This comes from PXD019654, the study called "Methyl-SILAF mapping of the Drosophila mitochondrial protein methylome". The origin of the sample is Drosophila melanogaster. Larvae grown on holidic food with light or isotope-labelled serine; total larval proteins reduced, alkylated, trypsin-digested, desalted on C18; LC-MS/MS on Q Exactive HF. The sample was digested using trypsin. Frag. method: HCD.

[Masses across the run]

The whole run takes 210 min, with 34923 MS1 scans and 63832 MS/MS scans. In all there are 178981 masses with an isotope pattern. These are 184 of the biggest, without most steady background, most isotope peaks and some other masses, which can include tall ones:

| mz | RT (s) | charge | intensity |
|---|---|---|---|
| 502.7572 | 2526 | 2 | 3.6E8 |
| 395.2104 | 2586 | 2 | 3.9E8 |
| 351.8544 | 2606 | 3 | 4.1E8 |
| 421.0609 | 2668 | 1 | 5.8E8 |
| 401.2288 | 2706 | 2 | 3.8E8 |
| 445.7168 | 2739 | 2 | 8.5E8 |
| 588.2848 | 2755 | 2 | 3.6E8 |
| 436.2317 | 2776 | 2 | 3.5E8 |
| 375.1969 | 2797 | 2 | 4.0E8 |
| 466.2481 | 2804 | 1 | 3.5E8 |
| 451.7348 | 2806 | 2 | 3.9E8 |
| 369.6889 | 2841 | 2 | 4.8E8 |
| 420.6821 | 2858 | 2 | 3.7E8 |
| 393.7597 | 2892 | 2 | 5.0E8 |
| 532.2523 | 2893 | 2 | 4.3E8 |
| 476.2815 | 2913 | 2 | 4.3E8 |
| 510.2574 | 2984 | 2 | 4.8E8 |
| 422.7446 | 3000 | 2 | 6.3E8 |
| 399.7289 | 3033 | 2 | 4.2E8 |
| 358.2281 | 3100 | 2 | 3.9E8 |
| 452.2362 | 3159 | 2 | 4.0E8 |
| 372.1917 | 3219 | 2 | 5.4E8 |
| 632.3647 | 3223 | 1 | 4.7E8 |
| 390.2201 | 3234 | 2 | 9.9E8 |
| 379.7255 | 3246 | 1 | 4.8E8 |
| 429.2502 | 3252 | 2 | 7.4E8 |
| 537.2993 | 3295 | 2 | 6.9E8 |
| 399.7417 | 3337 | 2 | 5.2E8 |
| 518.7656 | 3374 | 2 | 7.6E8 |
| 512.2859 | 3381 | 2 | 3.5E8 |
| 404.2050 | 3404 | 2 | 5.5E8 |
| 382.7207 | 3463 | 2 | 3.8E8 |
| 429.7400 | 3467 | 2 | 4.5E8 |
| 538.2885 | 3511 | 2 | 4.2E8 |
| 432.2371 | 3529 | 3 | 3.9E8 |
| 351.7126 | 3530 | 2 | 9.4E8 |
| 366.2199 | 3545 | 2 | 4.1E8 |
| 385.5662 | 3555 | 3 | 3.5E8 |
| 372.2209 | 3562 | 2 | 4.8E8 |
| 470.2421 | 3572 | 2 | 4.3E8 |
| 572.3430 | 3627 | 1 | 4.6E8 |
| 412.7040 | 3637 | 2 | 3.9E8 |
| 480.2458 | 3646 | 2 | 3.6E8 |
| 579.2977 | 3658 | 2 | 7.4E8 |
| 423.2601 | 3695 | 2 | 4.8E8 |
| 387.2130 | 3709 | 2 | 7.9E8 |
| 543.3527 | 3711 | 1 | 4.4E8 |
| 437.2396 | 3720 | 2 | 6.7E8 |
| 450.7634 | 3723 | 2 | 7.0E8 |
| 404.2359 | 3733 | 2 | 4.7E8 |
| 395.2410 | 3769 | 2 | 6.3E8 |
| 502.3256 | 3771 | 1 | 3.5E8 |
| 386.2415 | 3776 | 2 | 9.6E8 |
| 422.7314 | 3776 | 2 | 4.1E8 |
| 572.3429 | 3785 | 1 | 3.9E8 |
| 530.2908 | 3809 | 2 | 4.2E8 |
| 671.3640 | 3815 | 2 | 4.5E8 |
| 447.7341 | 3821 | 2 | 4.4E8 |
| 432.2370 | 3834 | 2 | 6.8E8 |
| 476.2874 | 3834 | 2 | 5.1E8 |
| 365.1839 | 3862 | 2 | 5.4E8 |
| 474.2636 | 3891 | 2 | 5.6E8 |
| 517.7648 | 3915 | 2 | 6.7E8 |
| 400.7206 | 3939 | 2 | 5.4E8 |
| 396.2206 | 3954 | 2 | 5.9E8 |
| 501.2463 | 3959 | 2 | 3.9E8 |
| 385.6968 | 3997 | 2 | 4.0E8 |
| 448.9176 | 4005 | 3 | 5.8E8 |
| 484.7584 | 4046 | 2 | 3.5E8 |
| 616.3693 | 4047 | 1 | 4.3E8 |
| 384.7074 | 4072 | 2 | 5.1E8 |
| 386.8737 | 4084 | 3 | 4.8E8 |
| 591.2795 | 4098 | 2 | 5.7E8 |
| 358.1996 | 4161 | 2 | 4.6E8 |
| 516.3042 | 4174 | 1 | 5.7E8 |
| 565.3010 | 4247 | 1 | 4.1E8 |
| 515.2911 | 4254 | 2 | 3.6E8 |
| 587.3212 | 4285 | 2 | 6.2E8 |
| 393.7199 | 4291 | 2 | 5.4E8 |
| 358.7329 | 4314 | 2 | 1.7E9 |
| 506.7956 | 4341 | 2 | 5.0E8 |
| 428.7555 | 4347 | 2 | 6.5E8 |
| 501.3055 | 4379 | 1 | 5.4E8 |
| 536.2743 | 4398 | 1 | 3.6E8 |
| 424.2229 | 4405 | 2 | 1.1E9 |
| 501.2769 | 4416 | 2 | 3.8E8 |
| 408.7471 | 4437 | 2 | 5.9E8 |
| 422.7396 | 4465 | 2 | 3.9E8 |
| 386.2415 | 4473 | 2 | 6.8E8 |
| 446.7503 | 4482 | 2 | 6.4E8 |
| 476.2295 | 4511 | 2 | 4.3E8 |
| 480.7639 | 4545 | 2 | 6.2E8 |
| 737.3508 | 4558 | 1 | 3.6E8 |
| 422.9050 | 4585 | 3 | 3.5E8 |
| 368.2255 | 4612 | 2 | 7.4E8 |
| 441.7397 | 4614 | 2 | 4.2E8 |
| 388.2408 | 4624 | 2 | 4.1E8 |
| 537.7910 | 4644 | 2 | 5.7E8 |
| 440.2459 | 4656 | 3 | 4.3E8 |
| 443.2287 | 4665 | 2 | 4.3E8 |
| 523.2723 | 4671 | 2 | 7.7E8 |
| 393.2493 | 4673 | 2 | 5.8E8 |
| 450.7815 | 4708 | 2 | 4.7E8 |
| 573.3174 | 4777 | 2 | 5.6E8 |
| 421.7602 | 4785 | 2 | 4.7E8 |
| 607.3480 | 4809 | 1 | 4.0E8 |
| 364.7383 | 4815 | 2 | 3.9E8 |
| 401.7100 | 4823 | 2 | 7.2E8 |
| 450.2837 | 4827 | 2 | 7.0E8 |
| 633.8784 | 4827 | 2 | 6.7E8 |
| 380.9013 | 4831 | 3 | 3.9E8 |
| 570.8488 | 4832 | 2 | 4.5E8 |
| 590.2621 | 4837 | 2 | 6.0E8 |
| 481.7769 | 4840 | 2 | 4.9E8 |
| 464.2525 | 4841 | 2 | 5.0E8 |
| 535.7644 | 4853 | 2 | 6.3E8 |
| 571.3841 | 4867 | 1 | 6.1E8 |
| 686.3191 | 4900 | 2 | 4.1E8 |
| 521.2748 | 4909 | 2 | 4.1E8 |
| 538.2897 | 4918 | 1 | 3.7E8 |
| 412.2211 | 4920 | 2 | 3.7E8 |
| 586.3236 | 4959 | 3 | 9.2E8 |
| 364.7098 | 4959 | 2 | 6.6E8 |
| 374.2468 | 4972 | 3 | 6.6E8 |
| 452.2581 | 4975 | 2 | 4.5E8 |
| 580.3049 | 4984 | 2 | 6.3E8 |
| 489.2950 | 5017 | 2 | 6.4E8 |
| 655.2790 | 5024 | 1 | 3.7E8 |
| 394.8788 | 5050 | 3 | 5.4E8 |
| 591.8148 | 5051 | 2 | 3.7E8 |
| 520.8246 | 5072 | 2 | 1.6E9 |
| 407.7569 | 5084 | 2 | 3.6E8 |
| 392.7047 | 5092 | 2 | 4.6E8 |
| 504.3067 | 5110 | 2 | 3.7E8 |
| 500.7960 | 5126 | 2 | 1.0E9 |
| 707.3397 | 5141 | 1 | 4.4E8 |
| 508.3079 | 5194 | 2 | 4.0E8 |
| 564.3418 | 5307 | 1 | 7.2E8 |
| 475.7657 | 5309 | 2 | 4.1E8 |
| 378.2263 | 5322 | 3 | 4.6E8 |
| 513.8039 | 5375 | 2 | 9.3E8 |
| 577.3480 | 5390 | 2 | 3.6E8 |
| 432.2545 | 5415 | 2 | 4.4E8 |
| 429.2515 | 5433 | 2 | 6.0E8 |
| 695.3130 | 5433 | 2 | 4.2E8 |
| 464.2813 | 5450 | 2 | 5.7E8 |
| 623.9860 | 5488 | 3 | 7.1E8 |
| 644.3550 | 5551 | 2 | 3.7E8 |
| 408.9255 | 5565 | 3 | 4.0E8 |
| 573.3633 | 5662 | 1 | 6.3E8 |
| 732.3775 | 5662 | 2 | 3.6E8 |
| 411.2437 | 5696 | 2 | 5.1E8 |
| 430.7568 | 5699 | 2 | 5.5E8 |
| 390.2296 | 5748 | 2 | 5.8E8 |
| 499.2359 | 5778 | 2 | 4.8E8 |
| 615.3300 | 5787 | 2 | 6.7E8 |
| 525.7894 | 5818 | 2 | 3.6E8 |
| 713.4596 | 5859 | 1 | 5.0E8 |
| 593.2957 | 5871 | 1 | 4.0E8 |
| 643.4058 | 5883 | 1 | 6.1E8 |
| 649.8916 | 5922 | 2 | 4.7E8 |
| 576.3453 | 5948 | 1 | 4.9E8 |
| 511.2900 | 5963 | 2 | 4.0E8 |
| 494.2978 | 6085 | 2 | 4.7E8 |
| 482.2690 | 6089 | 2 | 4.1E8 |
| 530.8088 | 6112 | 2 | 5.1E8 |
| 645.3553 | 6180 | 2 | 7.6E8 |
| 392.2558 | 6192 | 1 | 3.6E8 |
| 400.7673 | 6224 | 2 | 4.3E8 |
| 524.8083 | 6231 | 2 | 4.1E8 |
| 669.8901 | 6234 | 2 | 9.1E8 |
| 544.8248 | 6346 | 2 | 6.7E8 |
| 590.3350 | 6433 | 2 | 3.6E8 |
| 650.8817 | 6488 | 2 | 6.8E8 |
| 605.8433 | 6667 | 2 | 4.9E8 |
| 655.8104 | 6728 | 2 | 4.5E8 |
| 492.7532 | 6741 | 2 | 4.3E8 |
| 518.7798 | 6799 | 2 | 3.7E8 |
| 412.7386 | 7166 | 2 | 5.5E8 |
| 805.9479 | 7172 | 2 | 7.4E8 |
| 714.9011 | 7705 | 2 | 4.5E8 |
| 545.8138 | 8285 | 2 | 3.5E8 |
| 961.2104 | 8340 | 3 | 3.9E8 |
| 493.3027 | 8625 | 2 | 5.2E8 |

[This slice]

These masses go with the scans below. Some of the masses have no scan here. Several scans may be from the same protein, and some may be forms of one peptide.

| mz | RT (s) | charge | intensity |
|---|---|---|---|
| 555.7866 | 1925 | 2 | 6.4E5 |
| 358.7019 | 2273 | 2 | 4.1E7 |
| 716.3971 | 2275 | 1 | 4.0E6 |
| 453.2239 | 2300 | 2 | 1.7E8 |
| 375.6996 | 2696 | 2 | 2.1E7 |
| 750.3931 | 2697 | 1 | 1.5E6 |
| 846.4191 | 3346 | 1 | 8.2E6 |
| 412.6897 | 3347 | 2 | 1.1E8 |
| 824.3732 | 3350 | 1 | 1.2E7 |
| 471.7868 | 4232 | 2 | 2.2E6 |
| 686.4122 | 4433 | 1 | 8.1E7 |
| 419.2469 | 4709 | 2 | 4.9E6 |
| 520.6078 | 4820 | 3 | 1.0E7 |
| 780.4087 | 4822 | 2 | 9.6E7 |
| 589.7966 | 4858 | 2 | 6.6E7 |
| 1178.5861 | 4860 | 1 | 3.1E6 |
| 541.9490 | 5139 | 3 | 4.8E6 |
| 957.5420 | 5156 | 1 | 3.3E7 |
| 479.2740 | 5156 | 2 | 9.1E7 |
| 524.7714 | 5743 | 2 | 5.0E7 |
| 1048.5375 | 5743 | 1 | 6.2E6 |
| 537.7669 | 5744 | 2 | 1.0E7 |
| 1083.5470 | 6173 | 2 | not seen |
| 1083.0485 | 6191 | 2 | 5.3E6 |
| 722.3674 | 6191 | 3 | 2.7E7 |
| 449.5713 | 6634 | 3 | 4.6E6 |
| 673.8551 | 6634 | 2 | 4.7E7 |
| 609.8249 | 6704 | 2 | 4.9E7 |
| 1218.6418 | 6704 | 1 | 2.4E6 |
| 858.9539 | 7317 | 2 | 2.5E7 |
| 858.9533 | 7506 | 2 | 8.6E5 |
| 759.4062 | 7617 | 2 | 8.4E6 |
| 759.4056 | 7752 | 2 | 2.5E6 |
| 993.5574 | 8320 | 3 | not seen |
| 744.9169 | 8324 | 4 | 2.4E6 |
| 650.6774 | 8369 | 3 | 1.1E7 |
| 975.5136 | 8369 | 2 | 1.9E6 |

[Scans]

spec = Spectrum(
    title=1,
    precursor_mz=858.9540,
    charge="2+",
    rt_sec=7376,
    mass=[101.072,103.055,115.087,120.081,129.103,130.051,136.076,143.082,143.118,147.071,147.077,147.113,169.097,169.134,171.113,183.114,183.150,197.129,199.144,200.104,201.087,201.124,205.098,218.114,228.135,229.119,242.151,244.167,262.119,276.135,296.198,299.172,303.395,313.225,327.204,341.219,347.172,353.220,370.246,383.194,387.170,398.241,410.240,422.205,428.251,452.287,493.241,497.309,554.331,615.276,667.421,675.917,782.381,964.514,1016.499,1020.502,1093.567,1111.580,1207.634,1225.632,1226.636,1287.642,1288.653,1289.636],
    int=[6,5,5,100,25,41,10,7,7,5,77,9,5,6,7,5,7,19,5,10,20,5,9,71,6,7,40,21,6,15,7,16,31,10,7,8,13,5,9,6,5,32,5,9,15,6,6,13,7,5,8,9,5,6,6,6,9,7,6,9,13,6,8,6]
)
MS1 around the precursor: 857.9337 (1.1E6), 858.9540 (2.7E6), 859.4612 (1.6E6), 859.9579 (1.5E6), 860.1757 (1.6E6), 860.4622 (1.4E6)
Suggested sequence: AAVVGVGIDNNTLAGFAQ
Assignment confidence: firm
Also possible: none in contention
Assignments:
| m/z | ion |
|---|---|
| 120.081 | immonium F |
| 147.077 | y1 |
| 218.114 | y2 |
| 130.051 | y1-NH3 |
| 242.151 | b3 |
| 398.241 | b5 |
| 201.087 | y2-NH3 |
| 276.135 | int. AGF |
| 347.172 | y3-H2O |
| 497.309 | b6 |
| 200.104 | y2-H2O |
| 313.225 | a4 |
| 205.098 | int. GF |
| 1093.567 | b12-H2O |
| 370.246 | a5 |
| 422.205 | y4 |
| 667.421 | b8 |
| 341.219 | b4 |
| 143.082 | b2 |
| 327.204 | int. AVVG |
| 229.119 | int. ID |
| 143.118 | int. AV-CO |
| 171.113 | int. AV |
| 554.331 | b7 |
| 1111.580 | b12 |
| 493.241 | y5 |
| 1207.634 | b13-NH3 |
| 101.072 | immonium Q |
| 115.087 | a2 |
| 199.144 | int. VV |
| 201.124 | int. ID-CO |

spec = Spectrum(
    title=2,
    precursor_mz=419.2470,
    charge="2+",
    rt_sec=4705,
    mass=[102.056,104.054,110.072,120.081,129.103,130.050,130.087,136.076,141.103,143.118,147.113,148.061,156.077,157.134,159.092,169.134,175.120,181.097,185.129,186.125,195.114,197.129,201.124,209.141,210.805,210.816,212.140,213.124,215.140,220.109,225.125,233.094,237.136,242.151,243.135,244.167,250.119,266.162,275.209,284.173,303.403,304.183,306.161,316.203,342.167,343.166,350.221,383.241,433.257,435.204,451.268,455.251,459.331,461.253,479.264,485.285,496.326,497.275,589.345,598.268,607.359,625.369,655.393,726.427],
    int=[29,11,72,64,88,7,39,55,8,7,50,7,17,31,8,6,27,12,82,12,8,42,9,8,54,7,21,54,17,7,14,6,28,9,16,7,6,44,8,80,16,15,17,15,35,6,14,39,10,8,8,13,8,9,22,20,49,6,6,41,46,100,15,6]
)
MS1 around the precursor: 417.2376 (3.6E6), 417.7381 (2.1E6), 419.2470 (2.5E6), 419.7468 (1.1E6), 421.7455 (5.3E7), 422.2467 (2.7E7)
Suggested sequence: (fo)-AIELVHK
Assignment confidence: good
Also possible: none in contention
Assignments:
| m/z | ion |
|---|---|
| 625.369 | y5 |
| 129.103 | y1-H2O |
| 185.129 | a2 |
| 284.173 | y2 |
| 110.072 | immonium H |
| 213.124 | b2 |
| 147.113 | y1 |
| 496.326 | y4 |
| 607.359 | y5-H2O |
| 266.162 | y2-H2O |
| 130.087 | y1-NH3 |
| 383.241 | y3 |
| 342.167 | b3 |
| 102.056 | immonium E |
| 237.136 | int. VH |
| 479.264 | int. ELVH |
| 215.140 | int. IE-CO |
| 243.135 | int. IE |
| 304.183 | y5-H2O 2+ |
| 225.125 | int. IE-H2O |
| 350.221 | int. LVH |
| 455.251 | b4 |
| 209.141 | int. VH-CO |
| 195.114 | b2-H2O |

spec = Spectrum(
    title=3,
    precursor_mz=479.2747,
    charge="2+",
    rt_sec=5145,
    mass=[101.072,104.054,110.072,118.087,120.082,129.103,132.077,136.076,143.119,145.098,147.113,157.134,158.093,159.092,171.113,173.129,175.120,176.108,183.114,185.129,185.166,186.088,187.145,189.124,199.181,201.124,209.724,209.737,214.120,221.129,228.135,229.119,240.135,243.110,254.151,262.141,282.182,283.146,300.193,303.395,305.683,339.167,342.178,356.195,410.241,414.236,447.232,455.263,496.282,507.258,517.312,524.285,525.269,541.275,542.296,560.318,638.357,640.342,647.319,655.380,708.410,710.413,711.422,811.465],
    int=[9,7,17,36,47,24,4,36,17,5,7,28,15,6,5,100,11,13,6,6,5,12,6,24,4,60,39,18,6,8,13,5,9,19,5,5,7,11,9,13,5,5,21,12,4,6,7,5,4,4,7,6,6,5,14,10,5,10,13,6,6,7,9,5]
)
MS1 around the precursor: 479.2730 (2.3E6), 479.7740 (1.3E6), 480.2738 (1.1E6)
Suggested sequence: TVVNQLNAV
Assignment confidence: firm
Also possible: none in contention
Assignments:
| m/z | ion |
|---|---|
| 173.129 | a2 |
| 201.124 | b2 |
| 118.087 | y1 |
| 189.124 | y2 |
| 342.178 | int. VNQ |
| 542.296 | b5 |
| 356.195 | int. NQL |
| 101.072 | immonium Q |
| 300.193 | b3 |
| 282.182 | b3-H2O |
| 524.285 | b5-H2O |
| 655.380 | b6 |
| 183.114 | b2-H2O |
| 414.236 | b4 |
| 525.269 | b5-NH3 |
| 455.263 | int. VNQL |
| 638.357 | b6-NH3 |
| 171.113 | y2-H2O |

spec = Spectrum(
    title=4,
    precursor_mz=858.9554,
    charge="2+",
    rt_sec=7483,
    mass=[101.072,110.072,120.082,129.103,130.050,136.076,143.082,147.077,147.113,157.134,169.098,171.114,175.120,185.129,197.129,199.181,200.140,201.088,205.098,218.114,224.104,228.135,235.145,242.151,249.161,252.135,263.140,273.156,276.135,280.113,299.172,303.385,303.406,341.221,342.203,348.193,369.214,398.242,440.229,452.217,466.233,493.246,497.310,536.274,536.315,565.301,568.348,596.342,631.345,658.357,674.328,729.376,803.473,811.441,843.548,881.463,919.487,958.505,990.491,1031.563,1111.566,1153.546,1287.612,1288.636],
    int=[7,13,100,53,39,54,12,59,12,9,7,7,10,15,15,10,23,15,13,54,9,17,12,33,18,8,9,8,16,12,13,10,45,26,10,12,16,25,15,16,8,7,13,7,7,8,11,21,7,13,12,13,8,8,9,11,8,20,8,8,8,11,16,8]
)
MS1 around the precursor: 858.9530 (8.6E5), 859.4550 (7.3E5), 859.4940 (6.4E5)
The same precursor as scan 1, but 2 min later. Recurring here: that scan's b2, b3, b4, b5, b6, y1, y2 and y5.
Suggested sequence: AAVVGVGIDNNTLAGFAQ
Assignment confidence: firm
Also possible: none in contention
Assignments:
| m/z | ion |
|---|---|
| 120.082 | immonium F |
| 147.077 | y1 |
| 218.114 | y2 |
| 130.050 | y1-NH3 |
| 242.151 | b3 |
| 341.221 | b4 |
| 398.242 | b5 |
| 276.135 | int. AGF |
| 201.088 | y2-NH3 |
| 497.310 | b6 |
| 143.082 | b2 |
| 493.246 | y5 |
| 101.072 | immonium Q |
| 536.315 | b7-H2O |

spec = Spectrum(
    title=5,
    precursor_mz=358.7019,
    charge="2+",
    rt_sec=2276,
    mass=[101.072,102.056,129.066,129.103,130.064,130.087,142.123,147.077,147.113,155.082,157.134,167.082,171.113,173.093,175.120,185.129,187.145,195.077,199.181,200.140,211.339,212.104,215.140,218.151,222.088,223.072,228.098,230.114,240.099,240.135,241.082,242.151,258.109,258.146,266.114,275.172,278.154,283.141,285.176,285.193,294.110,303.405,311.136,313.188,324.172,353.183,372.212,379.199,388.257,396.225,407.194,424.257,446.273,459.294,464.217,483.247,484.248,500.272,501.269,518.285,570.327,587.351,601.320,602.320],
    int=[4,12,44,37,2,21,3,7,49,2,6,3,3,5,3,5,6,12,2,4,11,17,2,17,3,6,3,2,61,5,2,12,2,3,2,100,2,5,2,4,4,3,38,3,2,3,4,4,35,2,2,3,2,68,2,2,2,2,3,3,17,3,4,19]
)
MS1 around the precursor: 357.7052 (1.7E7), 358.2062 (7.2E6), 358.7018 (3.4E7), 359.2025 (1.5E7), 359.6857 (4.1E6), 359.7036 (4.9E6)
Suggested sequence: EQALGAK
Assignment confidence: firm
Also possible: none in contention
Assignments:
| m/z | ion |
|---|---|
| 275.172 | y3 |
| 459.294 | y5 |
| 240.099 | b2-H2O |
| 147.113 | y1 |
| 129.066 | int. GA |
| 311.136 | b3-H2O |
| 129.103 | y1-H2O |
| 388.257 | y4 |
| 130.087 | y1-NH3 |
| 218.151 | y2 |
| 570.327 | y6-NH3 |
| 242.151 | int. ALG |
| 102.056 | a1 |
| 157.134 | int. AL-CO |
| 185.129 | int. AL |
| 101.072 | immonium Q |
| 200.140 | y2-H2O |
| 587.351 | y6 |
| 313.188 | int. QAL |
| 258.146 | y3-NH3 |
| 171.113 | int. LG |
| 230.114 | a2 |
| 258.109 | b2 |
| 241.082 | b2-NH3 |

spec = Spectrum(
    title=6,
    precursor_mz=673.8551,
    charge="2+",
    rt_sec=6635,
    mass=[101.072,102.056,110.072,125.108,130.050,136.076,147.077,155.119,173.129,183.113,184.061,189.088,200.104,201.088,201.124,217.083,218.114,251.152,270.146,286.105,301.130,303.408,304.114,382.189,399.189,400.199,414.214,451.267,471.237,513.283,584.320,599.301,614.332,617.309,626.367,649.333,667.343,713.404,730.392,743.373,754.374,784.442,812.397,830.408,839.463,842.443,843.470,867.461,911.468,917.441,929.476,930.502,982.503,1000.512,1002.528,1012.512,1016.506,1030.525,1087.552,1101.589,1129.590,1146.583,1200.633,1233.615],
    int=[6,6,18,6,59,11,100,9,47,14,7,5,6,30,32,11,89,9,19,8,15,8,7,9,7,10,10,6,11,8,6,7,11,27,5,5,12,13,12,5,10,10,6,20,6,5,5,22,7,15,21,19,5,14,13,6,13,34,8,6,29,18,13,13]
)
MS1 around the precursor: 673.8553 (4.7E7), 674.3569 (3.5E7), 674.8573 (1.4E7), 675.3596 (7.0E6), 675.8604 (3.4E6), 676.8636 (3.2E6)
Suggested sequence: LSSESLLHYVAQ
Assignment confidence: firm
Also possible: none in contention
Assignments:
| m/z | ion |
|---|---|
| 147.077 | y1 |
| 218.114 | y2 |
| 130.050 | y1-NH3 |
| 173.129 | a2 |
| 1030.525 | b9 |
| 201.124 | b2 |
| 201.088 | y2-NH3 |
| 1129.590 | b10 |
| 867.461 | b8 |
| 270.146 | b3-H2O |
| 930.502 | y8 |
| 1146.583 | y10 |
| 110.072 | immonium H |
| 301.130 | int. HY |
| 183.113 | b2-H2O |
| 1233.615 | y11 |
| 1002.528 | a9 |
| 1200.633 | b11 |
| 217.083 | int. SE |
| 471.237 | int. HYVA |
| 136.076 | immonium Y |
| 414.214 | int. LHY |
| 400.199 | int. HYV |
| 251.152 | int. LH |
| 513.283 | int. LHYV |
| 286.105 | int. SSE-H2O |
| 399.189 | b4-H2O |
| 304.114 | int. SSE |
| 599.301 | b6-H2O |
| 102.056 | immonium E |
| 451.267 | int. SLLH |
| 101.072 | immonium Q |
| 200.104 | y2-H2O |
| 839.463 | a8 |
| 1012.512 | b9-H2O |
| 843.470 | y7 |
| 189.088 | int. SE-CO |

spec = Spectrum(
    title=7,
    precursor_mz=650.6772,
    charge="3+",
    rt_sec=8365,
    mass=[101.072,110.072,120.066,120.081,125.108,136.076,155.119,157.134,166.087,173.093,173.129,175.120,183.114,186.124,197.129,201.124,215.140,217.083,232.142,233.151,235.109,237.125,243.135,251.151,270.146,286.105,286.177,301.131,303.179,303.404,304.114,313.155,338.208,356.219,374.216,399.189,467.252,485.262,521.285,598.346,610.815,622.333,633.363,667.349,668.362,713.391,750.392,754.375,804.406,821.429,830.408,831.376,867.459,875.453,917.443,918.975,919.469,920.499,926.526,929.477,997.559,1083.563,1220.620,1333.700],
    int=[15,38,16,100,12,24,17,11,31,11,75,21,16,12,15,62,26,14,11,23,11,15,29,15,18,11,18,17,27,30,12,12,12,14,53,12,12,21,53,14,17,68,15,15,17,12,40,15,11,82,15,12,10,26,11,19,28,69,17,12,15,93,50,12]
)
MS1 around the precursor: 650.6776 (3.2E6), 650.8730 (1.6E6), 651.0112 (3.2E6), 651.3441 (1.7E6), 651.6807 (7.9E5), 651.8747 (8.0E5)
Relative to scan 6, the neutral mass is about 603.31 Da heavier. Shared peaks include that scan's b2 and b8. Moved by the same mass: that scan's y1 to 750.392 (y7 here), y2 to 821.429 (y8 here).
Suggested sequence: LSSESLLHYVAQTFAAGR
Assignment confidence: firm
Also possible: none in contention
Assignments:
| m/z | ion |
|---|---|
| 120.081 | immonium F |
| 1083.563 | y10 |
| 821.429 | y8 |
| 173.129 | a2 |
| 920.499 | y9 |
| 622.333 | y6 |
| 201.124 | b2 |
| 521.285 | y5 |
| 374.216 | y4 |
| 1220.620 | y11 |
| 750.392 | y7 |
| 110.072 | immonium H |
| 919.469 | y17 2+ iso1 |
| 303.179 | y3 |
| 875.453 | y16 2+ |
| 136.076 | immonium Y |
| 175.120 | y1 |
| 918.975 | y17 2+ |
| 270.146 | b3-H2O |
| 610.815 | y11 2+ |
| 301.131 | int. HY |
| 183.114 | b2-H2O |
| 101.072 | immonium Q |
| 251.151 | int. LH |
| 217.083 | int. SE |
| 1333.700 | y12 |
| 304.114 | int. SSE |
| 399.189 | b4-H2O |
| 804.406 | y8-NH3 |
| 232.142 | y2 |
| 286.105 | int. SSE-H2O |
| 867.459 | b8 |

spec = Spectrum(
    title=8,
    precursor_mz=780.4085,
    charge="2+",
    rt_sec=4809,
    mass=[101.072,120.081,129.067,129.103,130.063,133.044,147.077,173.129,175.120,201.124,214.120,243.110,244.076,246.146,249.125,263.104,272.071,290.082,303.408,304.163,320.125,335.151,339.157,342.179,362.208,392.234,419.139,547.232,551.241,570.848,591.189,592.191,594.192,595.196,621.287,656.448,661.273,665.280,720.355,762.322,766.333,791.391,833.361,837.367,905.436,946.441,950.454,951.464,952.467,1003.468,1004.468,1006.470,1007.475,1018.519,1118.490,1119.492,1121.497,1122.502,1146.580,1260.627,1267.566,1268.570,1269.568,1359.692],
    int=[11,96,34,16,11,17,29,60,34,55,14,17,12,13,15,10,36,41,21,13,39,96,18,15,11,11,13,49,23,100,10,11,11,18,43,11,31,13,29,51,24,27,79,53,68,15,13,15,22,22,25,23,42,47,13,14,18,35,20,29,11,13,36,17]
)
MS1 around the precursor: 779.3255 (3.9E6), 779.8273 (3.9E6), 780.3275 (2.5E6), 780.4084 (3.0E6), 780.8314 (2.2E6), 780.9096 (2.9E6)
Compared with scan 3, the neutral mass is about 602.27 Da heavier. The peaks in common include that scan's b2. Moved by the same mass: that scan's y1 to 720.355 (y6 here), y2 to 791.391 (y7 here).
Suggested sequence: TVVNQLNAVSTEER
Assignment confidence: firm
Also possible: none in contention
Assignments:
| m/z | ion |
|---|---|
| 905.436 | y8 |
| 173.129 | a2 |
| 201.124 | b2 |
| 1018.519 | y9 |
| 621.287 | y5 |
| 175.120 | y1 |
| 720.355 | y6 |
| 1260.627 | y11 |
| 791.391 | y7 |
| 1146.580 | y10 |
| 1359.692 | y12 |
| 342.179 | int. VNQ |
| 304.163 | y2 |
| 101.072 | immonium Q |

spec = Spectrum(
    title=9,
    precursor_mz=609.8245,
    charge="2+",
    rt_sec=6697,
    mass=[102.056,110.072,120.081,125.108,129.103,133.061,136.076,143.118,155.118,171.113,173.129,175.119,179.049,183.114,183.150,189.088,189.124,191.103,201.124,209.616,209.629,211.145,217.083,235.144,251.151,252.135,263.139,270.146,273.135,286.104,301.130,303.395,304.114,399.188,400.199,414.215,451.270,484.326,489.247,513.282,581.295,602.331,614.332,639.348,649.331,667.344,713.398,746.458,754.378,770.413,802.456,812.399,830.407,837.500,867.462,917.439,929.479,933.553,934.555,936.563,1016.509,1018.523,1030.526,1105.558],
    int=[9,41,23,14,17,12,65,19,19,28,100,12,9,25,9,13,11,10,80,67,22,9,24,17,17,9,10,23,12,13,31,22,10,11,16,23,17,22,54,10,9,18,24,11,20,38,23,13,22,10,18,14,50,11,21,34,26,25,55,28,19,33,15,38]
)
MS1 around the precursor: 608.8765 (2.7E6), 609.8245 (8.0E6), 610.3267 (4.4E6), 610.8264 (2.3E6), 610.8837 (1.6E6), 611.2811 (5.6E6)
Against scan 6, this peptide measures about 128.06 Da lighter. Shared peaks include scan 6's b2, b8 and b9. Shifted by that mass: scan 6's y8 to 802.456 (y7 here), y10 to 1018.523 (y9 here), y11 to 1105.558 (y10 here).
Suggested sequence: LSSESLLHYVA
Assignment confidence: firm
Also possible: none in contention
Assignments:
| m/z | ion |
|---|---|
| 173.129 | a2 |
| 201.124 | b2 |
| 136.076 | immonium Y |
| 489.247 | y4 |
| 110.072 | immonium H |
| 1105.558 | y10 |
| 1018.523 | y9 |
| 171.113 | y2-H2O |
| 183.114 | b2-H2O |
| 270.146 | b3-H2O |
| 414.215 | int. LHY |
| 867.462 | b8 |
| 802.456 | y7 |
| 602.331 | y5 |
| 451.270 | int. SLLH |
| 400.199 | int. HYV |
| 1030.526 | b9 |
| 286.104 | int. SSE-H2O |
| 399.188 | b4-H2O |
| 189.124 | y2 |
| 304.114 | int. SSE |
| 513.282 | int. LHYV |
| 102.056 | immonium E |

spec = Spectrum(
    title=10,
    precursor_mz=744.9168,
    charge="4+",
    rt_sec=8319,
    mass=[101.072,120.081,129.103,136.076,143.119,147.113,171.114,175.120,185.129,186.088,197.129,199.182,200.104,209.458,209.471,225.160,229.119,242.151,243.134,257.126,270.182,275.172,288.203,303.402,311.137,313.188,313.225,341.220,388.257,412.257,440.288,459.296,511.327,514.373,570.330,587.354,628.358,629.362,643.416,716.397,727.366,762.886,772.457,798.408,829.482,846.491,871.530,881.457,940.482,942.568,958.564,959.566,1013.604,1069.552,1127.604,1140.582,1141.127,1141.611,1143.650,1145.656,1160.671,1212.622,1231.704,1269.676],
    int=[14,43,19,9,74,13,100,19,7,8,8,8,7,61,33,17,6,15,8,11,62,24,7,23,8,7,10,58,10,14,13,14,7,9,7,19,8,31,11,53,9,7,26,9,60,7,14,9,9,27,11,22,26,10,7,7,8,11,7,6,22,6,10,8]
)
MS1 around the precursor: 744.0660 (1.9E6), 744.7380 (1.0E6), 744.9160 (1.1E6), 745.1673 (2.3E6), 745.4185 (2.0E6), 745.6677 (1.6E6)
Against scan 5, this peptide measures about 2260.25 Da heavier. The peaks in common include that scan's y1, y3, y4, y5 and y6.
Suggested sequence: AVVAVAGQGAAASNHKEALAFAILEQALGAK
Assignment confidence: firm
Also possible: none in contention
Assignments:
| m/z | ion |
|---|---|
| 171.114 | b2 |
| 143.119 | a2 |
| 270.182 | b3 |
| 829.482 | y8 |
| 341.220 | b4 |
| 716.397 | y7 |
| 120.081 | immonium F |
| 942.568 | y9 |
| 1013.604 | y10 |
| 275.172 | y3 |
| 1160.671 | y11 |
| 129.103 | y1-H2O |
| 587.354 | y6 |
| 242.151 | int. AVA |
| 101.072 | immonium Q |
| 459.296 | y5 |
| 147.113 | y1 |
| 440.288 | b5 |
| 257.126 | int. AGQ |
| 1231.704 | y12 |
| 388.257 | y4 |
| 313.225 | a4 |
| 186.088 | int. GQ |
| 243.134 | int. LE |
| 1141.127 | y23 2+ |
| 313.188 | int. QAL |
| 511.327 | b6 |
| 200.104 | int. QA |
| 570.330 | y6-NH3 |
| 1143.650 | y11-NH3 |
| 185.129 | int. AL |

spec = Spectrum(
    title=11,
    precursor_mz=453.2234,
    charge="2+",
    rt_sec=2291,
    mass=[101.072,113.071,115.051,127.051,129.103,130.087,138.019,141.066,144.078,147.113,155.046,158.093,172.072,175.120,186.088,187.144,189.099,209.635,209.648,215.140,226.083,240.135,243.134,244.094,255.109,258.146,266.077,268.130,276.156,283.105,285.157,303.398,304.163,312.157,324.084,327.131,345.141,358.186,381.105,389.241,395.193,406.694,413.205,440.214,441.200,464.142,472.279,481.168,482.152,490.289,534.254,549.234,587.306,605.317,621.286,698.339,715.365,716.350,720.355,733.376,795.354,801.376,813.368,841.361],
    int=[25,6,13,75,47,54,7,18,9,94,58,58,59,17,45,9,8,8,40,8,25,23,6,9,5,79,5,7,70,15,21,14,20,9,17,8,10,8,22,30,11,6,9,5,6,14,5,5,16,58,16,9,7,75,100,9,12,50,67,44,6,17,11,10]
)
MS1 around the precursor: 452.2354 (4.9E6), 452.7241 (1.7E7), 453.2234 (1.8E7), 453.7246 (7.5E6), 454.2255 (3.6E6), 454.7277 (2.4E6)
Compared with scan 8, the neutral mass is about 654.37 Da lighter. Shared peaks include scan 8's y1, y2, y5 and y6.
Suggested sequence: NAVSTEER
Assignment confidence: good
Also possible: none in contention
Assignments:
| m/z | ion |
|---|---|
| 621.286 | y5 |
| 258.146 | int. AVS |
| 720.355 | y6 |
| 158.093 | a2 |
| 186.088 | b2 |
| 240.135 | int. AVS-H2O |
| 285.157 | b3 |
| 304.163 | y2 |
| 175.120 | y1 |
| 534.254 | y4 |
| 268.130 | b3-NH3 |
Likely also present: GNQDTIEK, charge 2, m/z 452.72; its peaks: y1 147.113, b2 172.072, y2 276.156, y3 389.241, y4 490.289, y5 605.317, y6 733.376

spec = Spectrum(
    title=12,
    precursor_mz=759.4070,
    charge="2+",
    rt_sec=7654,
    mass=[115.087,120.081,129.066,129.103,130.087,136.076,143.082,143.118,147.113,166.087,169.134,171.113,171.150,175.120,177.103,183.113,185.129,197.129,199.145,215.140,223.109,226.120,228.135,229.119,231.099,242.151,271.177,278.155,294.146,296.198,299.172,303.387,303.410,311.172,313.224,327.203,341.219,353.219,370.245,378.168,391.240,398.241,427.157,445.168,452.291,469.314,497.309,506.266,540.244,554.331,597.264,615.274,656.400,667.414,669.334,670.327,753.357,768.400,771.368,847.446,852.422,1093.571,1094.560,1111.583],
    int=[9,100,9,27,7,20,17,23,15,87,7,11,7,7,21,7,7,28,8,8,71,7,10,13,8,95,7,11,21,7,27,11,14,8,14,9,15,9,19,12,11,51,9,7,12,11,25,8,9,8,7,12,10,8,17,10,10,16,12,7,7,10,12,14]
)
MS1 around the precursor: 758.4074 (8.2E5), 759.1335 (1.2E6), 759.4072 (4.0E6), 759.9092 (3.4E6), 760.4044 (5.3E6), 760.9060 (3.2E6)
Compared with scan 1, this peptide measures about 199.09 Da lighter. The peaks in common include scan 1's b2, b3, b4, b5, b6, b7, b8 and b12. Shifted by that mass: scan 1's y4 to 223.109 (y2 here), y5 to 294.146 (y3 here).
Suggested sequence: AAVVGVGIDNNTLAGF
Assignment confidence: firm
Also possible: none in contention
Assignments:
| m/z | ion |
|---|---|
| 120.081 | immonium F |
| 242.151 | b3 |
| 166.087 | y1 |
| 223.109 | y2 |
| 398.241 | b5 |
| 197.129 | int. TL-H2O |
| 497.309 | b6 |
| 143.118 | int. AV-CO |
| 294.146 | y3 |
| 370.245 | a5 |
| 143.082 | b2 |
| 341.219 | b4 |
| 313.224 | a4 |
| 1111.583 | b12 |
| 229.119 | int. ID |
| 1094.560 | b12-NH3 |
| 171.113 | int. AV |
| 469.314 | a6 |
| 1093.571 | b12-H2O |
| 327.203 | int. AVVG |
| 129.066 | int. AG |
| 115.087 | a2 |
| 667.414 | b8 |
| 554.331 | b7 |
| 215.140 | int. TL |
| 199.145 | int. VV |
| 185.129 | int. LA |
| 171.150 | int. VV-CO |
| 445.168 | int. DNNT |

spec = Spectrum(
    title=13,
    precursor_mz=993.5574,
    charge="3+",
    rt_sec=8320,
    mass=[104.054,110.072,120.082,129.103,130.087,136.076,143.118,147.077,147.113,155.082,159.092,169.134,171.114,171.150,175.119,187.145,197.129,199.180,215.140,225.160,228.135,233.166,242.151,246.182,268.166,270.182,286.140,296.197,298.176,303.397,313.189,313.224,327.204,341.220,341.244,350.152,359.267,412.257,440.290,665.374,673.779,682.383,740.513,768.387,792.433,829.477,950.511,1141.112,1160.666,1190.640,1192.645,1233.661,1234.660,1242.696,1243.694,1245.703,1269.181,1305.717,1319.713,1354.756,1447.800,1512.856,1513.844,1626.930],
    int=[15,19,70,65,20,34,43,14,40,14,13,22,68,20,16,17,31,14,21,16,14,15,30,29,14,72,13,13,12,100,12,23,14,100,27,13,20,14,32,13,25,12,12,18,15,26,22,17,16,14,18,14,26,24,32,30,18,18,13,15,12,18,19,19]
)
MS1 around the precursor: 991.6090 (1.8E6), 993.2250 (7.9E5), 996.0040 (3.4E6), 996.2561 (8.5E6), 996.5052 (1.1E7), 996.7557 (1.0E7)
Suggested sequence: AVVAVAGQGAAASNHKEALAFAILEQALGAK picked at isotope +2
Assignment confidence: good
Also possible: none in contention
Assignments:
| m/z | ion |
|---|---|
| 341.220 | b4 |
| 270.182 | b3 |
| 120.082 | immonium F |
| 171.114 | b2 |
| 129.103 | y1-H2O |
| 143.118 | a2 |
| 147.113 | y1 |
| 440.290 | b5 |
| 242.151 | int. AVA |
| 829.477 | y8 |
| 313.224 | a4 |
| 130.087 | y1-NH3 |
| 110.072 | immonium H |
| 1269.181 | y26 2+ |
| 1141.112 | y23 2+ |
| 1160.666 | y11 |
| 1233.661 | y25 2+ |
| 228.135 | int. VAG |
| 313.189 | int. QAL |

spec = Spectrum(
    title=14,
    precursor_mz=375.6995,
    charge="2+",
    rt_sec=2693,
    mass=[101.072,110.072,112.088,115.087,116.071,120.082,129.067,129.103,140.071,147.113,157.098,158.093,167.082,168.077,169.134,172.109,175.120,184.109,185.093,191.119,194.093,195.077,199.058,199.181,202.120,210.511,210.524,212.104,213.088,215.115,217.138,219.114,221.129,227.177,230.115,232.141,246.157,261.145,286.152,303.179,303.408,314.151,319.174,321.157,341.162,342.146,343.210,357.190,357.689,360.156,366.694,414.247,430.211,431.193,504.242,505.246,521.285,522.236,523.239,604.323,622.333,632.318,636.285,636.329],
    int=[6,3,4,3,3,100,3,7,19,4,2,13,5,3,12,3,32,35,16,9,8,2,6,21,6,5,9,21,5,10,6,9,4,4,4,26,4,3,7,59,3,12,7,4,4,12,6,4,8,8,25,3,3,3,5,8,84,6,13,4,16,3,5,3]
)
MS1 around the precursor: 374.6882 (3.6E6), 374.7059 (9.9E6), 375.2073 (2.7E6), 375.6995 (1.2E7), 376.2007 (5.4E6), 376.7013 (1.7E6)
Relative to scan 7, this peptide measures about 1199.63 Da lighter. Recurring here: scan 7's y1, y2, y3, y5 and y6.
Suggested sequence: QTFAAGR
Assignment confidence: firm
Also possible: none in contention
Assignments:
| m/z | ion |
|---|---|
| 120.082 | immonium F |
| 521.285 | y5 |
| 303.179 | y3 |
| 175.120 | y1 |
| 232.141 | y2 |
| 366.694 | precursor-H2O 2+ |
| 212.104 | b2-H2O |
| 622.333 | y6 |
| 158.093 | y1-NH3 |
| 215.115 | y2-NH3 |
| 191.119 | int. FA-CO |
| 219.114 | int. FA |
| 360.156 | b3-NH3 |
| 286.152 | y3-NH3 |
| 101.072 | a1 |
| 202.120 | a2 |
| 213.088 | b2-NH3 |
| 112.088 | immonium R-NH3 |
| 230.115 | b2 |
| 357.190 | y4-NH3 |
| 604.323 | y6-H2O |
| 261.145 | y5 2+ |
| 430.211 | b4-H2O |
| 431.193 | b4-NH3 |
| 129.067 | int. AG |

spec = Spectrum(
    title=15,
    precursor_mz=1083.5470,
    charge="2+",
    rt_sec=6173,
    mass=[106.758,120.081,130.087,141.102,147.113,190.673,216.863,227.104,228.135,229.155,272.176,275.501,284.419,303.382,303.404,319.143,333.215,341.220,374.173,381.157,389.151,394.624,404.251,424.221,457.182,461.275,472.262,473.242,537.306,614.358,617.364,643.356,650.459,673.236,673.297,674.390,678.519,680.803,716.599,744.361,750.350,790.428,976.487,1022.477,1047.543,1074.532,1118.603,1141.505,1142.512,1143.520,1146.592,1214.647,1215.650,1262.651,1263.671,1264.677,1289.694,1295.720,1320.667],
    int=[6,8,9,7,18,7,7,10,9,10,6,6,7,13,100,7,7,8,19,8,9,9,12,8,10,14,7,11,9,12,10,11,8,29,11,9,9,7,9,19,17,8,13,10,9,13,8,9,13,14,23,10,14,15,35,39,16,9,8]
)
Suggested sequence: RGTSAGLFGEAVNC(cam)AGGVGASVK picked at isotope +1
Assignment confidence: firm
Also possible: none in contention
Assignments:
| m/z | ion |
|---|---|
| 1146.592 | b12 |
| 147.113 | y1 |
| 461.275 | y5 |
| 1074.532 | precursor-NH3 2+ |
| 976.487 | b10 |
| 404.251 | y4 |
| 643.356 | b7 |
| 473.242 | b5 |
| 229.155 | y2-NH3 |
| 617.364 | y7 |
| 130.087 | y1-NH3 |
| 228.135 | int. VGA |
| 674.390 | y8 |
| 120.081 | immonium F |
| 1118.603 | a12 |
| 790.428 | b8 |
| 333.215 | y3 |

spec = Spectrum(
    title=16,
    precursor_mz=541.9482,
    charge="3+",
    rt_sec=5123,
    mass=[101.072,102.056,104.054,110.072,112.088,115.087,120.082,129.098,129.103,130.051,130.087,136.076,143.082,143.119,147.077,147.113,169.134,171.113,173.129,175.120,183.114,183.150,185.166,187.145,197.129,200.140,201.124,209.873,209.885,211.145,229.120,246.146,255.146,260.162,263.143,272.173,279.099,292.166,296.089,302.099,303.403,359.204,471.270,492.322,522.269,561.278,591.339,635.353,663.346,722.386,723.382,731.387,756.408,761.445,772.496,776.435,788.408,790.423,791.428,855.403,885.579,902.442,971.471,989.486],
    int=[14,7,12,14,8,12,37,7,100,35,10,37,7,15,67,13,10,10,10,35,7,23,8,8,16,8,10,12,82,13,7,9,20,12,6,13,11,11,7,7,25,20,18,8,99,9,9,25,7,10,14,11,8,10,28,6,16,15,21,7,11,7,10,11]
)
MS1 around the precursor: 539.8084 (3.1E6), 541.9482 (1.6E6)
Suggested sequence: AAFRN(deam)GLGNSIYSPR
Assignment confidence: good
Also possible: none in contention
Assignments:
| m/z | ion |
|---|---|
| 522.269 | y4 |
| 136.076 | immonium Y |
| 120.082 | immonium F |
| 175.120 | y1 |
| 635.353 | y5 |
| 255.146 | y2-NH3 |
| 359.204 | y3 |
| 788.408 | b8 |
| 272.173 | y2 |
| 115.087 | a2 |
| 731.387 | b7 |
| 989.486 | b10 |
| 722.386 | y6 |
| 971.471 | b10-H2O |
| 561.278 | b5 |
| 112.088 | immonium R-NH3 |
| 143.082 | b2 |

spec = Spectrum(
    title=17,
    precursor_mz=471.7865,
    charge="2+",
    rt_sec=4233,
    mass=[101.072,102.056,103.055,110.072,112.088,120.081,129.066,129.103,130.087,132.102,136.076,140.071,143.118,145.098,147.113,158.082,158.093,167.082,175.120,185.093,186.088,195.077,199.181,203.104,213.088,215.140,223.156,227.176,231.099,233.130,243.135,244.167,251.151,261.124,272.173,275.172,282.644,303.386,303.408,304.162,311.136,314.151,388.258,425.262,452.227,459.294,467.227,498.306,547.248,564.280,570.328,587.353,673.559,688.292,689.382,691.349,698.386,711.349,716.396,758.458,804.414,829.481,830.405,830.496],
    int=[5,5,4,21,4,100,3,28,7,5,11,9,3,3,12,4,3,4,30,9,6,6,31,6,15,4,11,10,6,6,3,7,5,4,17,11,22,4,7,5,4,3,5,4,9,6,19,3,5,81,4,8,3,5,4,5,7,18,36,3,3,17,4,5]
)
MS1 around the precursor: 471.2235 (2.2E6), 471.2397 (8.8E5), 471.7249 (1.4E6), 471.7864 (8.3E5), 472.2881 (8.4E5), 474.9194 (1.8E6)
Relative to scan 5, this peptide measures about 226.17 Da heavier. Shared peaks include that scan's y1, y3, y4, y5 and y6.
Suggested sequence: ILEQALGAK
Assignment confidence: firm
Also possible: none in contention
Assignments:
| m/z | ion |
|---|---|
| 716.396 | y7 |
| 199.181 | a2 |
| 129.103 | y1-H2O |
| 829.481 | y8 |
| 147.113 | y1 |
| 275.172 | y3 |
| 227.176 | b2 |
| 587.353 | y6 |
| 130.087 | y1-NH3 |
| 698.386 | y7-H2O |
| 459.294 | y5 |
| 101.072 | immonium Q |
| 388.258 | y4 |
| 102.056 | immonium E |
| 570.328 | y6-NH3 |

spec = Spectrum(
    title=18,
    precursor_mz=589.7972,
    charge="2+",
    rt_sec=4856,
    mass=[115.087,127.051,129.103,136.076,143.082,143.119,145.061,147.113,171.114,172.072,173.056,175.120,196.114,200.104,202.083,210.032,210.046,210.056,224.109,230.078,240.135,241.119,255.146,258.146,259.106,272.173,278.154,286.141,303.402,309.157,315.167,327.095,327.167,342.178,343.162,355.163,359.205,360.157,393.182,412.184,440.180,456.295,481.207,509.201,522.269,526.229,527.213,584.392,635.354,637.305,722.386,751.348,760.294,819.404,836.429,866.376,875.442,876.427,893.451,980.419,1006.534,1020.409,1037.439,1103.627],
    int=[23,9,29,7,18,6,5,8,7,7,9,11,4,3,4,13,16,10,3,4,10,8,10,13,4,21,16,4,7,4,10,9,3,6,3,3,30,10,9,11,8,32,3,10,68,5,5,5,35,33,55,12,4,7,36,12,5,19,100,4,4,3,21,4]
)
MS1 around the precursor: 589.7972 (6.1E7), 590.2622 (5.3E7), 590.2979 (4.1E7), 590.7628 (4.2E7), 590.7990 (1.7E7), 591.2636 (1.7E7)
Against scan 16, this peptide measures about 445.24 Da lighter. Shared peaks include scan 16's y1, y2, y3, y4, y5 and y6. Moved by the same mass: that scan's b7 to 286.141 (b3 here), b8 to 343.162 (b4 here).
Suggested sequence: N(deam)GLGNSIYSPR
Assignment confidence: firm
Also possible: none in contention
Assignments:
| m/z | ion |
|---|---|
| 893.451 | y8 |
| 522.269 | y4 |
| 722.386 | y6 |
| 836.429 | y7 |
| 635.354 | y5 |
| 359.205 | y3 |
| 272.173 | y2 |
| 876.427 | y8-NH3 |
| 258.146 | a3 |
| 175.120 | y1 |
| 255.146 | y2-NH3 |
| 315.167 | a4 |
| 173.056 | b2 |
| 440.180 | b5-NH3 |
| 136.076 | immonium Y |
| 172.072 | int. GN |
| 819.404 | y7-NH3 |
| 171.114 | int. GL |
| 143.119 | int. GL-CO |
| 342.178 | y3-NH3 |
| 875.442 | y8-H2O |
| 527.213 | b6-NH3 |
| 526.229 | b6-H2O |
| 145.061 | a2 |
| 286.141 | b3 |
| 202.083 | int. NS |
| 259.106 | int. GNS |
| 1006.534 | y9 |
| 343.162 | b4 |

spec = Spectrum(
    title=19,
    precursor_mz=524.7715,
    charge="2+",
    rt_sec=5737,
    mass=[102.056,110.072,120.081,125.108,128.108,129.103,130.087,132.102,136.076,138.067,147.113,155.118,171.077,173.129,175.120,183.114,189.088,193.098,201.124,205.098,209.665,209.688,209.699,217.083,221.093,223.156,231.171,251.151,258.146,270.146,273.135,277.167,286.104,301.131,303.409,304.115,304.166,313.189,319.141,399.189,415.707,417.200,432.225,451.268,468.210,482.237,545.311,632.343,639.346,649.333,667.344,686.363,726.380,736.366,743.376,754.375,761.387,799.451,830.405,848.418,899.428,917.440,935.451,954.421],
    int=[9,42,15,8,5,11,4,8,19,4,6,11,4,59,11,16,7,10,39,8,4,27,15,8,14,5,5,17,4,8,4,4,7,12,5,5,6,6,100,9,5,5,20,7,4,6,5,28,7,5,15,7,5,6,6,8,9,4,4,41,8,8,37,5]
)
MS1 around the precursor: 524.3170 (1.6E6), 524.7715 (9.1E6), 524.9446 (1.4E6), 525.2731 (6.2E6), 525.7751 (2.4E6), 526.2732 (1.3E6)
Relative to scan 9, this peptide measures about 170.11 Da lighter. Recurring here: scan 9's b2. Moved by the same mass: scan 9's y4 to 319.141 (y2 here), y5 to 432.225 (y3 here), y7 to 632.343 (y5 here), y9 to 848.418 (y7 here), y10 to 935.451 (y8 here).
Suggested sequence: LSSESLLHY
Assignment confidence: firm
Also possible: none in contention
Assignments:
| m/z | ion |
|---|---|
| 319.141 | y2 |
| 173.129 | a2 |
| 110.072 | immonium H |
| 848.418 | y7 |
| 201.124 | b2 |
| 935.451 | y8 |
| 632.343 | y5 |
| 432.225 | y3 |
| 136.076 | immonium Y |
| 251.151 | int. LH |
| 183.114 | b2-H2O |
| 301.131 | y2-H2O |
| 399.189 | b4-H2O |
| 761.387 | y6 |
| 102.056 | immonium E |
| 917.440 | y8-H2O |
| 270.146 | b3-H2O |
| 217.083 | int. SE |
| 286.104 | int. SSE-H2O |
| 451.268 | int. SLLH |
| 189.088 | int. SE-CO |
| 743.376 | y6-H2O |
| 223.156 | int. LH-CO |
| 417.200 | b4 |
| 304.115 | int. SSE |
| 545.311 | y4 |
| 415.707 | y7-H2O 2+ |
| 830.405 | y7-H2O |

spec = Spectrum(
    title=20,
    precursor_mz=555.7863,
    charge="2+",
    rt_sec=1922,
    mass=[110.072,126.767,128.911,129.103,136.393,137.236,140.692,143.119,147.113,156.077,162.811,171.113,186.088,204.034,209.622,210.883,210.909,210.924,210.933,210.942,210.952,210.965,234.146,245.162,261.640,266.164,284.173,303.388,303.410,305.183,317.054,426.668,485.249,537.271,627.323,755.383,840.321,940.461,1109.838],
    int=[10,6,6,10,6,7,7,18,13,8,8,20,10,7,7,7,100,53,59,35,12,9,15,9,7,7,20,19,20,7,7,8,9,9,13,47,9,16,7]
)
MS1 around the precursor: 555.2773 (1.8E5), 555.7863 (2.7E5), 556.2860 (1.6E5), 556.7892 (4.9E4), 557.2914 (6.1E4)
Suggested sequence: VAGQGAAASNHK
Assignment confidence: firm
Also possible: none in contention
Assignments:
| m/z | ion |
|---|---|
| 755.383 | y8 |
| 284.173 | y2 |
| 171.113 | b2 |
| 143.119 | a2 |
| 940.461 | y10 |
| 627.323 | y6 |
| 147.113 | y1 |
| 129.103 | y1-H2O |
| 110.072 | immonium H |
| 485.249 | y4 |
| 266.164 | y2-H2O |

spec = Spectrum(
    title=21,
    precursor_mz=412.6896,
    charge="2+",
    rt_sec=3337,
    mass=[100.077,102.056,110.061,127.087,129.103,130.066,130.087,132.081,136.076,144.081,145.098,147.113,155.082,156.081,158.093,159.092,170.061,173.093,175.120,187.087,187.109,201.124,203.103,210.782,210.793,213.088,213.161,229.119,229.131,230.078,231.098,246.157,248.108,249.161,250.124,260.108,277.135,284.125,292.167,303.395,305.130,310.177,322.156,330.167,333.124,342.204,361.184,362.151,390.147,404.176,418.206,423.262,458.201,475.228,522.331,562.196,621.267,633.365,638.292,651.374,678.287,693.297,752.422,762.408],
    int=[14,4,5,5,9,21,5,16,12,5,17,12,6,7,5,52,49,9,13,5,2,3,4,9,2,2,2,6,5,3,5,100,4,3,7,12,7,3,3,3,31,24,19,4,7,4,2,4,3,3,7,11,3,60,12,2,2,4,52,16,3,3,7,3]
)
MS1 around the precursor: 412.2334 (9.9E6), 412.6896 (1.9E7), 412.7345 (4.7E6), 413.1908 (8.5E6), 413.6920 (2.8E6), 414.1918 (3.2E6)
Suggested sequence: WYGGDAR
Assignment confidence: firm
Also possible: none in contention
Assignments:
| m/z | ion |
|---|---|
| 246.157 | y2 |
| 475.228 | y5 |
| 159.092 | immonium W |
| 638.292 | y6 |
| 322.156 | a2 |
| 175.120 | y1 |
| 136.076 | immonium Y |
| 418.206 | y4 |
| 229.131 | y2-NH3 |
| 158.093 | y1-NH3 |
| 230.078 | int. GGD |
| 404.176 | precursor-NH3 2+ |
| 458.201 | y5-NH3 |
| 361.184 | y3 |
| 621.267 | y6-NH3 |

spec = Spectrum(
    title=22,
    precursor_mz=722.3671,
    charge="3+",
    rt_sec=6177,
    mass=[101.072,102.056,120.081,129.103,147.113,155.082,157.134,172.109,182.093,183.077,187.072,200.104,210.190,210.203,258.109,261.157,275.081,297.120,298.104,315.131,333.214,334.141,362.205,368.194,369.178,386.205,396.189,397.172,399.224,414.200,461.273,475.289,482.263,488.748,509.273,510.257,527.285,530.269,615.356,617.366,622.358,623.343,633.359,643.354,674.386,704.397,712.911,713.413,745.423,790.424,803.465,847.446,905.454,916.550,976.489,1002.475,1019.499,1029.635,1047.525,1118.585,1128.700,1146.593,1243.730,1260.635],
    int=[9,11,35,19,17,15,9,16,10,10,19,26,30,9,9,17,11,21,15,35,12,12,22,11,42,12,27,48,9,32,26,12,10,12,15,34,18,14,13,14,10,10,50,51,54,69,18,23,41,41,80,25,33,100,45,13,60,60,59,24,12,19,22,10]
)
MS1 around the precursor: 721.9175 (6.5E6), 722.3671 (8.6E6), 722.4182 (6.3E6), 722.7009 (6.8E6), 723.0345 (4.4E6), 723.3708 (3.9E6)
Suggested sequence: RGTSAGLFGEAVNC(cam)AGGVGASVK
Assignment confidence: firm
Also possible: none in contention
Assignments:
| m/z | ion |
|---|---|
| 1019.499 | y11 |
| 1047.525 | b11 |
| 674.386 | y8 |
| 643.354 | b7 |
| 976.489 | b10 |
| 745.423 | y9 |
| 790.424 | b8 |
| 120.081 | immonium F |
| 510.257 | y11 2+ |
| 905.454 | y10 |
| 461.273 | y5 |
| 847.446 | b9 |
| 129.103 | y1-H2O |
| 1146.593 | b12 |
| 147.113 | y1 |
| 617.366 | y7 |
| 530.269 | b6 |
| 615.356 | a7 |
| 1002.475 | y11-NH3 |
| 334.141 | int. FGE |
| 488.748 | b10 2+ |
| 333.214 | y3 |
| 102.056 | immonium E |
| 1260.635 | b13 |
| 258.109 | int. GEA |
Likely also present: QADVIIVAGTLTNK, charge 2, m/z 721.92; its peaks: b2 200.104, y2 261.157, b3 315.131, y3 362.205, b4 414.200, y4 475.289, b5 527.285, y6 633.359, y7 704.397, y8 803.465, y9 916.550, y10 1029.635, y11 1128.700, y12 1243.730

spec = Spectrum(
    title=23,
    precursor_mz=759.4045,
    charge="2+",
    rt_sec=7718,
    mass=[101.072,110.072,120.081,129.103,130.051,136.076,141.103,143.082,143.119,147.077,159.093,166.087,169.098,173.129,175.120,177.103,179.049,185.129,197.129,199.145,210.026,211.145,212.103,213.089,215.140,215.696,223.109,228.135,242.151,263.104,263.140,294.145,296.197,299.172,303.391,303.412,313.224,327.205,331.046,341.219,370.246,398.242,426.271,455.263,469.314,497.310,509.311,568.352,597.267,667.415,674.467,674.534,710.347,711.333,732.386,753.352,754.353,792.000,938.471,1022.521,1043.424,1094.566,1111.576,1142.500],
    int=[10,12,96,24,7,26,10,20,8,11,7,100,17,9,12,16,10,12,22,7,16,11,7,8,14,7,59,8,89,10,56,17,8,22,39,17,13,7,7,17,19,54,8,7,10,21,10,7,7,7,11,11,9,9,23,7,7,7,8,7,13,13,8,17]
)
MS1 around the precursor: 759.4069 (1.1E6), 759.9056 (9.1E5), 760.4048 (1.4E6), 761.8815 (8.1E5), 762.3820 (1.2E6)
The same precursor as scan 12. The peaks in common include that scan's b4, b5, b6, b8, b12, y1, y2 and y3.
Suggested sequence: AAVVGVGIDNNTLAGF
Assignment confidence: firm
Also possible: none in contention
Assignments:
| m/z | ion |
|---|---|
| 166.087 | y1 |
| 120.081 | immonium F |
| 242.151 | b3 |
| 223.109 | y2 |
| 398.242 | b5 |
| 197.129 | int. TL-H2O |
| 497.310 | b6 |
| 143.082 | b2 |
| 370.246 | a5 |
| 294.145 | y3 |
| 341.219 | b4 |
| 215.140 | int. TL |
| 313.224 | a4 |
| 185.129 | int. LA |
| 469.314 | a6 |
| 1111.576 | b12 |
| 667.415 | b8 |
| 327.205 | int. AVVG |
| 199.145 | int. VV |

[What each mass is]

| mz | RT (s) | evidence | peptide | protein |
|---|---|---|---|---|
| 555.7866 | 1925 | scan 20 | VAGQGAAASNHK | UQCR-C2 |
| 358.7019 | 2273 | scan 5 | EQALGAK | UQCR-C2 |
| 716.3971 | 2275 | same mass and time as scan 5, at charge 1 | EQALGAK | UQCR-C2 |
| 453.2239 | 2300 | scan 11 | NAVSTEER | UQCR-C2 |
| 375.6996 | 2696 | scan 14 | QTFAAGR | UQCR-C2 |
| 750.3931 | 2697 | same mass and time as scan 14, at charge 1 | QTFAAGR | UQCR-C2 |
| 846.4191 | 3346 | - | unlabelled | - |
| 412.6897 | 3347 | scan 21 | WYGGDAR | UQCR-C2 |
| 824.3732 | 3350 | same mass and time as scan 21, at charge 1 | WYGGDAR | UQCR-C2 |
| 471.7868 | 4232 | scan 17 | ILEQALGAK | UQCR-C2 |
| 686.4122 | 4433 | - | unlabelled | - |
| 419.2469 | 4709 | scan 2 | (fo)-AIELVHK | UQCR-C2 |
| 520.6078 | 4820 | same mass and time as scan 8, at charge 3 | TVVNQLNAVSTEER | UQCR-C2 |
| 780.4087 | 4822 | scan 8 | TVVNQLNAVSTEER | UQCR-C2 |
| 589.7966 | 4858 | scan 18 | N(deam)GLGNSIYSPR | UQCR-C2 |
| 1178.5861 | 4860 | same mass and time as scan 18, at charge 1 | N(deam)GLGNSIYSPR | UQCR-C2 |
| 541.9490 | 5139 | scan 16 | AAFRN(deam)GLGNSIYSPR | UQCR-C2 |
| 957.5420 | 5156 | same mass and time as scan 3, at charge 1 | TVVNQLNAV | UQCR-C2 |
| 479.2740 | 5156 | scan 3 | TVVNQLNAV | UQCR-C2 |
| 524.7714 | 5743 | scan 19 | LSSESLLHY | UQCR-C2 |
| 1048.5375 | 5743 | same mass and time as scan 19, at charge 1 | LSSESLLHY | UQCR-C2 |
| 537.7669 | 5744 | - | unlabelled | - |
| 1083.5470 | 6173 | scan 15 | RGTSAGLFGEAVNC(cam)AGGVGASVK picked at isotope +1 | UQCR-C2 |
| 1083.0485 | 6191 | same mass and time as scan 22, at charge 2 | RGTSAGLFGEAVNC(cam)AGGVGASVK | UQCR-C2 |
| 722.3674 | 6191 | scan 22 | RGTSAGLFGEAVNC(cam)AGGVGASVK | UQCR-C2 |
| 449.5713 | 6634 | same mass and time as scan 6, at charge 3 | LSSESLLHYVAQ | UQCR-C2 |
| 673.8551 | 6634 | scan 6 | LSSESLLHYVAQ | UQCR-C2 |
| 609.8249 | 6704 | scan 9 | LSSESLLHYVA | UQCR-C2 |
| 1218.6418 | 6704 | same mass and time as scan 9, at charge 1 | LSSESLLHYVA | UQCR-C2 |
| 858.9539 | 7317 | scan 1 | AAVVGVGIDNNTLAGFAQ | UQCR-C2 |
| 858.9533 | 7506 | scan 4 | AAVVGVGIDNNTLAGFAQ | UQCR-C2 |
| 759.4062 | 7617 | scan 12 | AAVVGVGIDNNTLAGF | UQCR-C2 |
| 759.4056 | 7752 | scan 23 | AAVVGVGIDNNTLAGF | UQCR-C2 |
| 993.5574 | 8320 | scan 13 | AVVAVAGQGAAASNHKEALAFAILEQALGAK picked at isotope +2 | UQCR-C2 |
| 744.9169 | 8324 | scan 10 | AVVAVAGQGAAASNHKEALAFAILEQALGAK | UQCR-C2 |
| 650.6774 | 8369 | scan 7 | LSSESLLHYVAQTFAAGR | UQCR-C2 |
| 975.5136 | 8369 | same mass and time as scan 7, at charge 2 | LSSESLLHYVAQTFAAGR | UQCR-C2 |

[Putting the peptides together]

- Scans 1, 2, 3, 4, 5, 6, 7, 8, 9, 10, 11, 12, 13, 14, 15, 16, 17, 18, 19, 20, 21, 22 and 23: 19 peptides of AT02348p (UQCR-C2, Q9VV75). These scans cover residues 150-185, 191-226, 242-248, 256-286 and 291-313 of its 440 residues.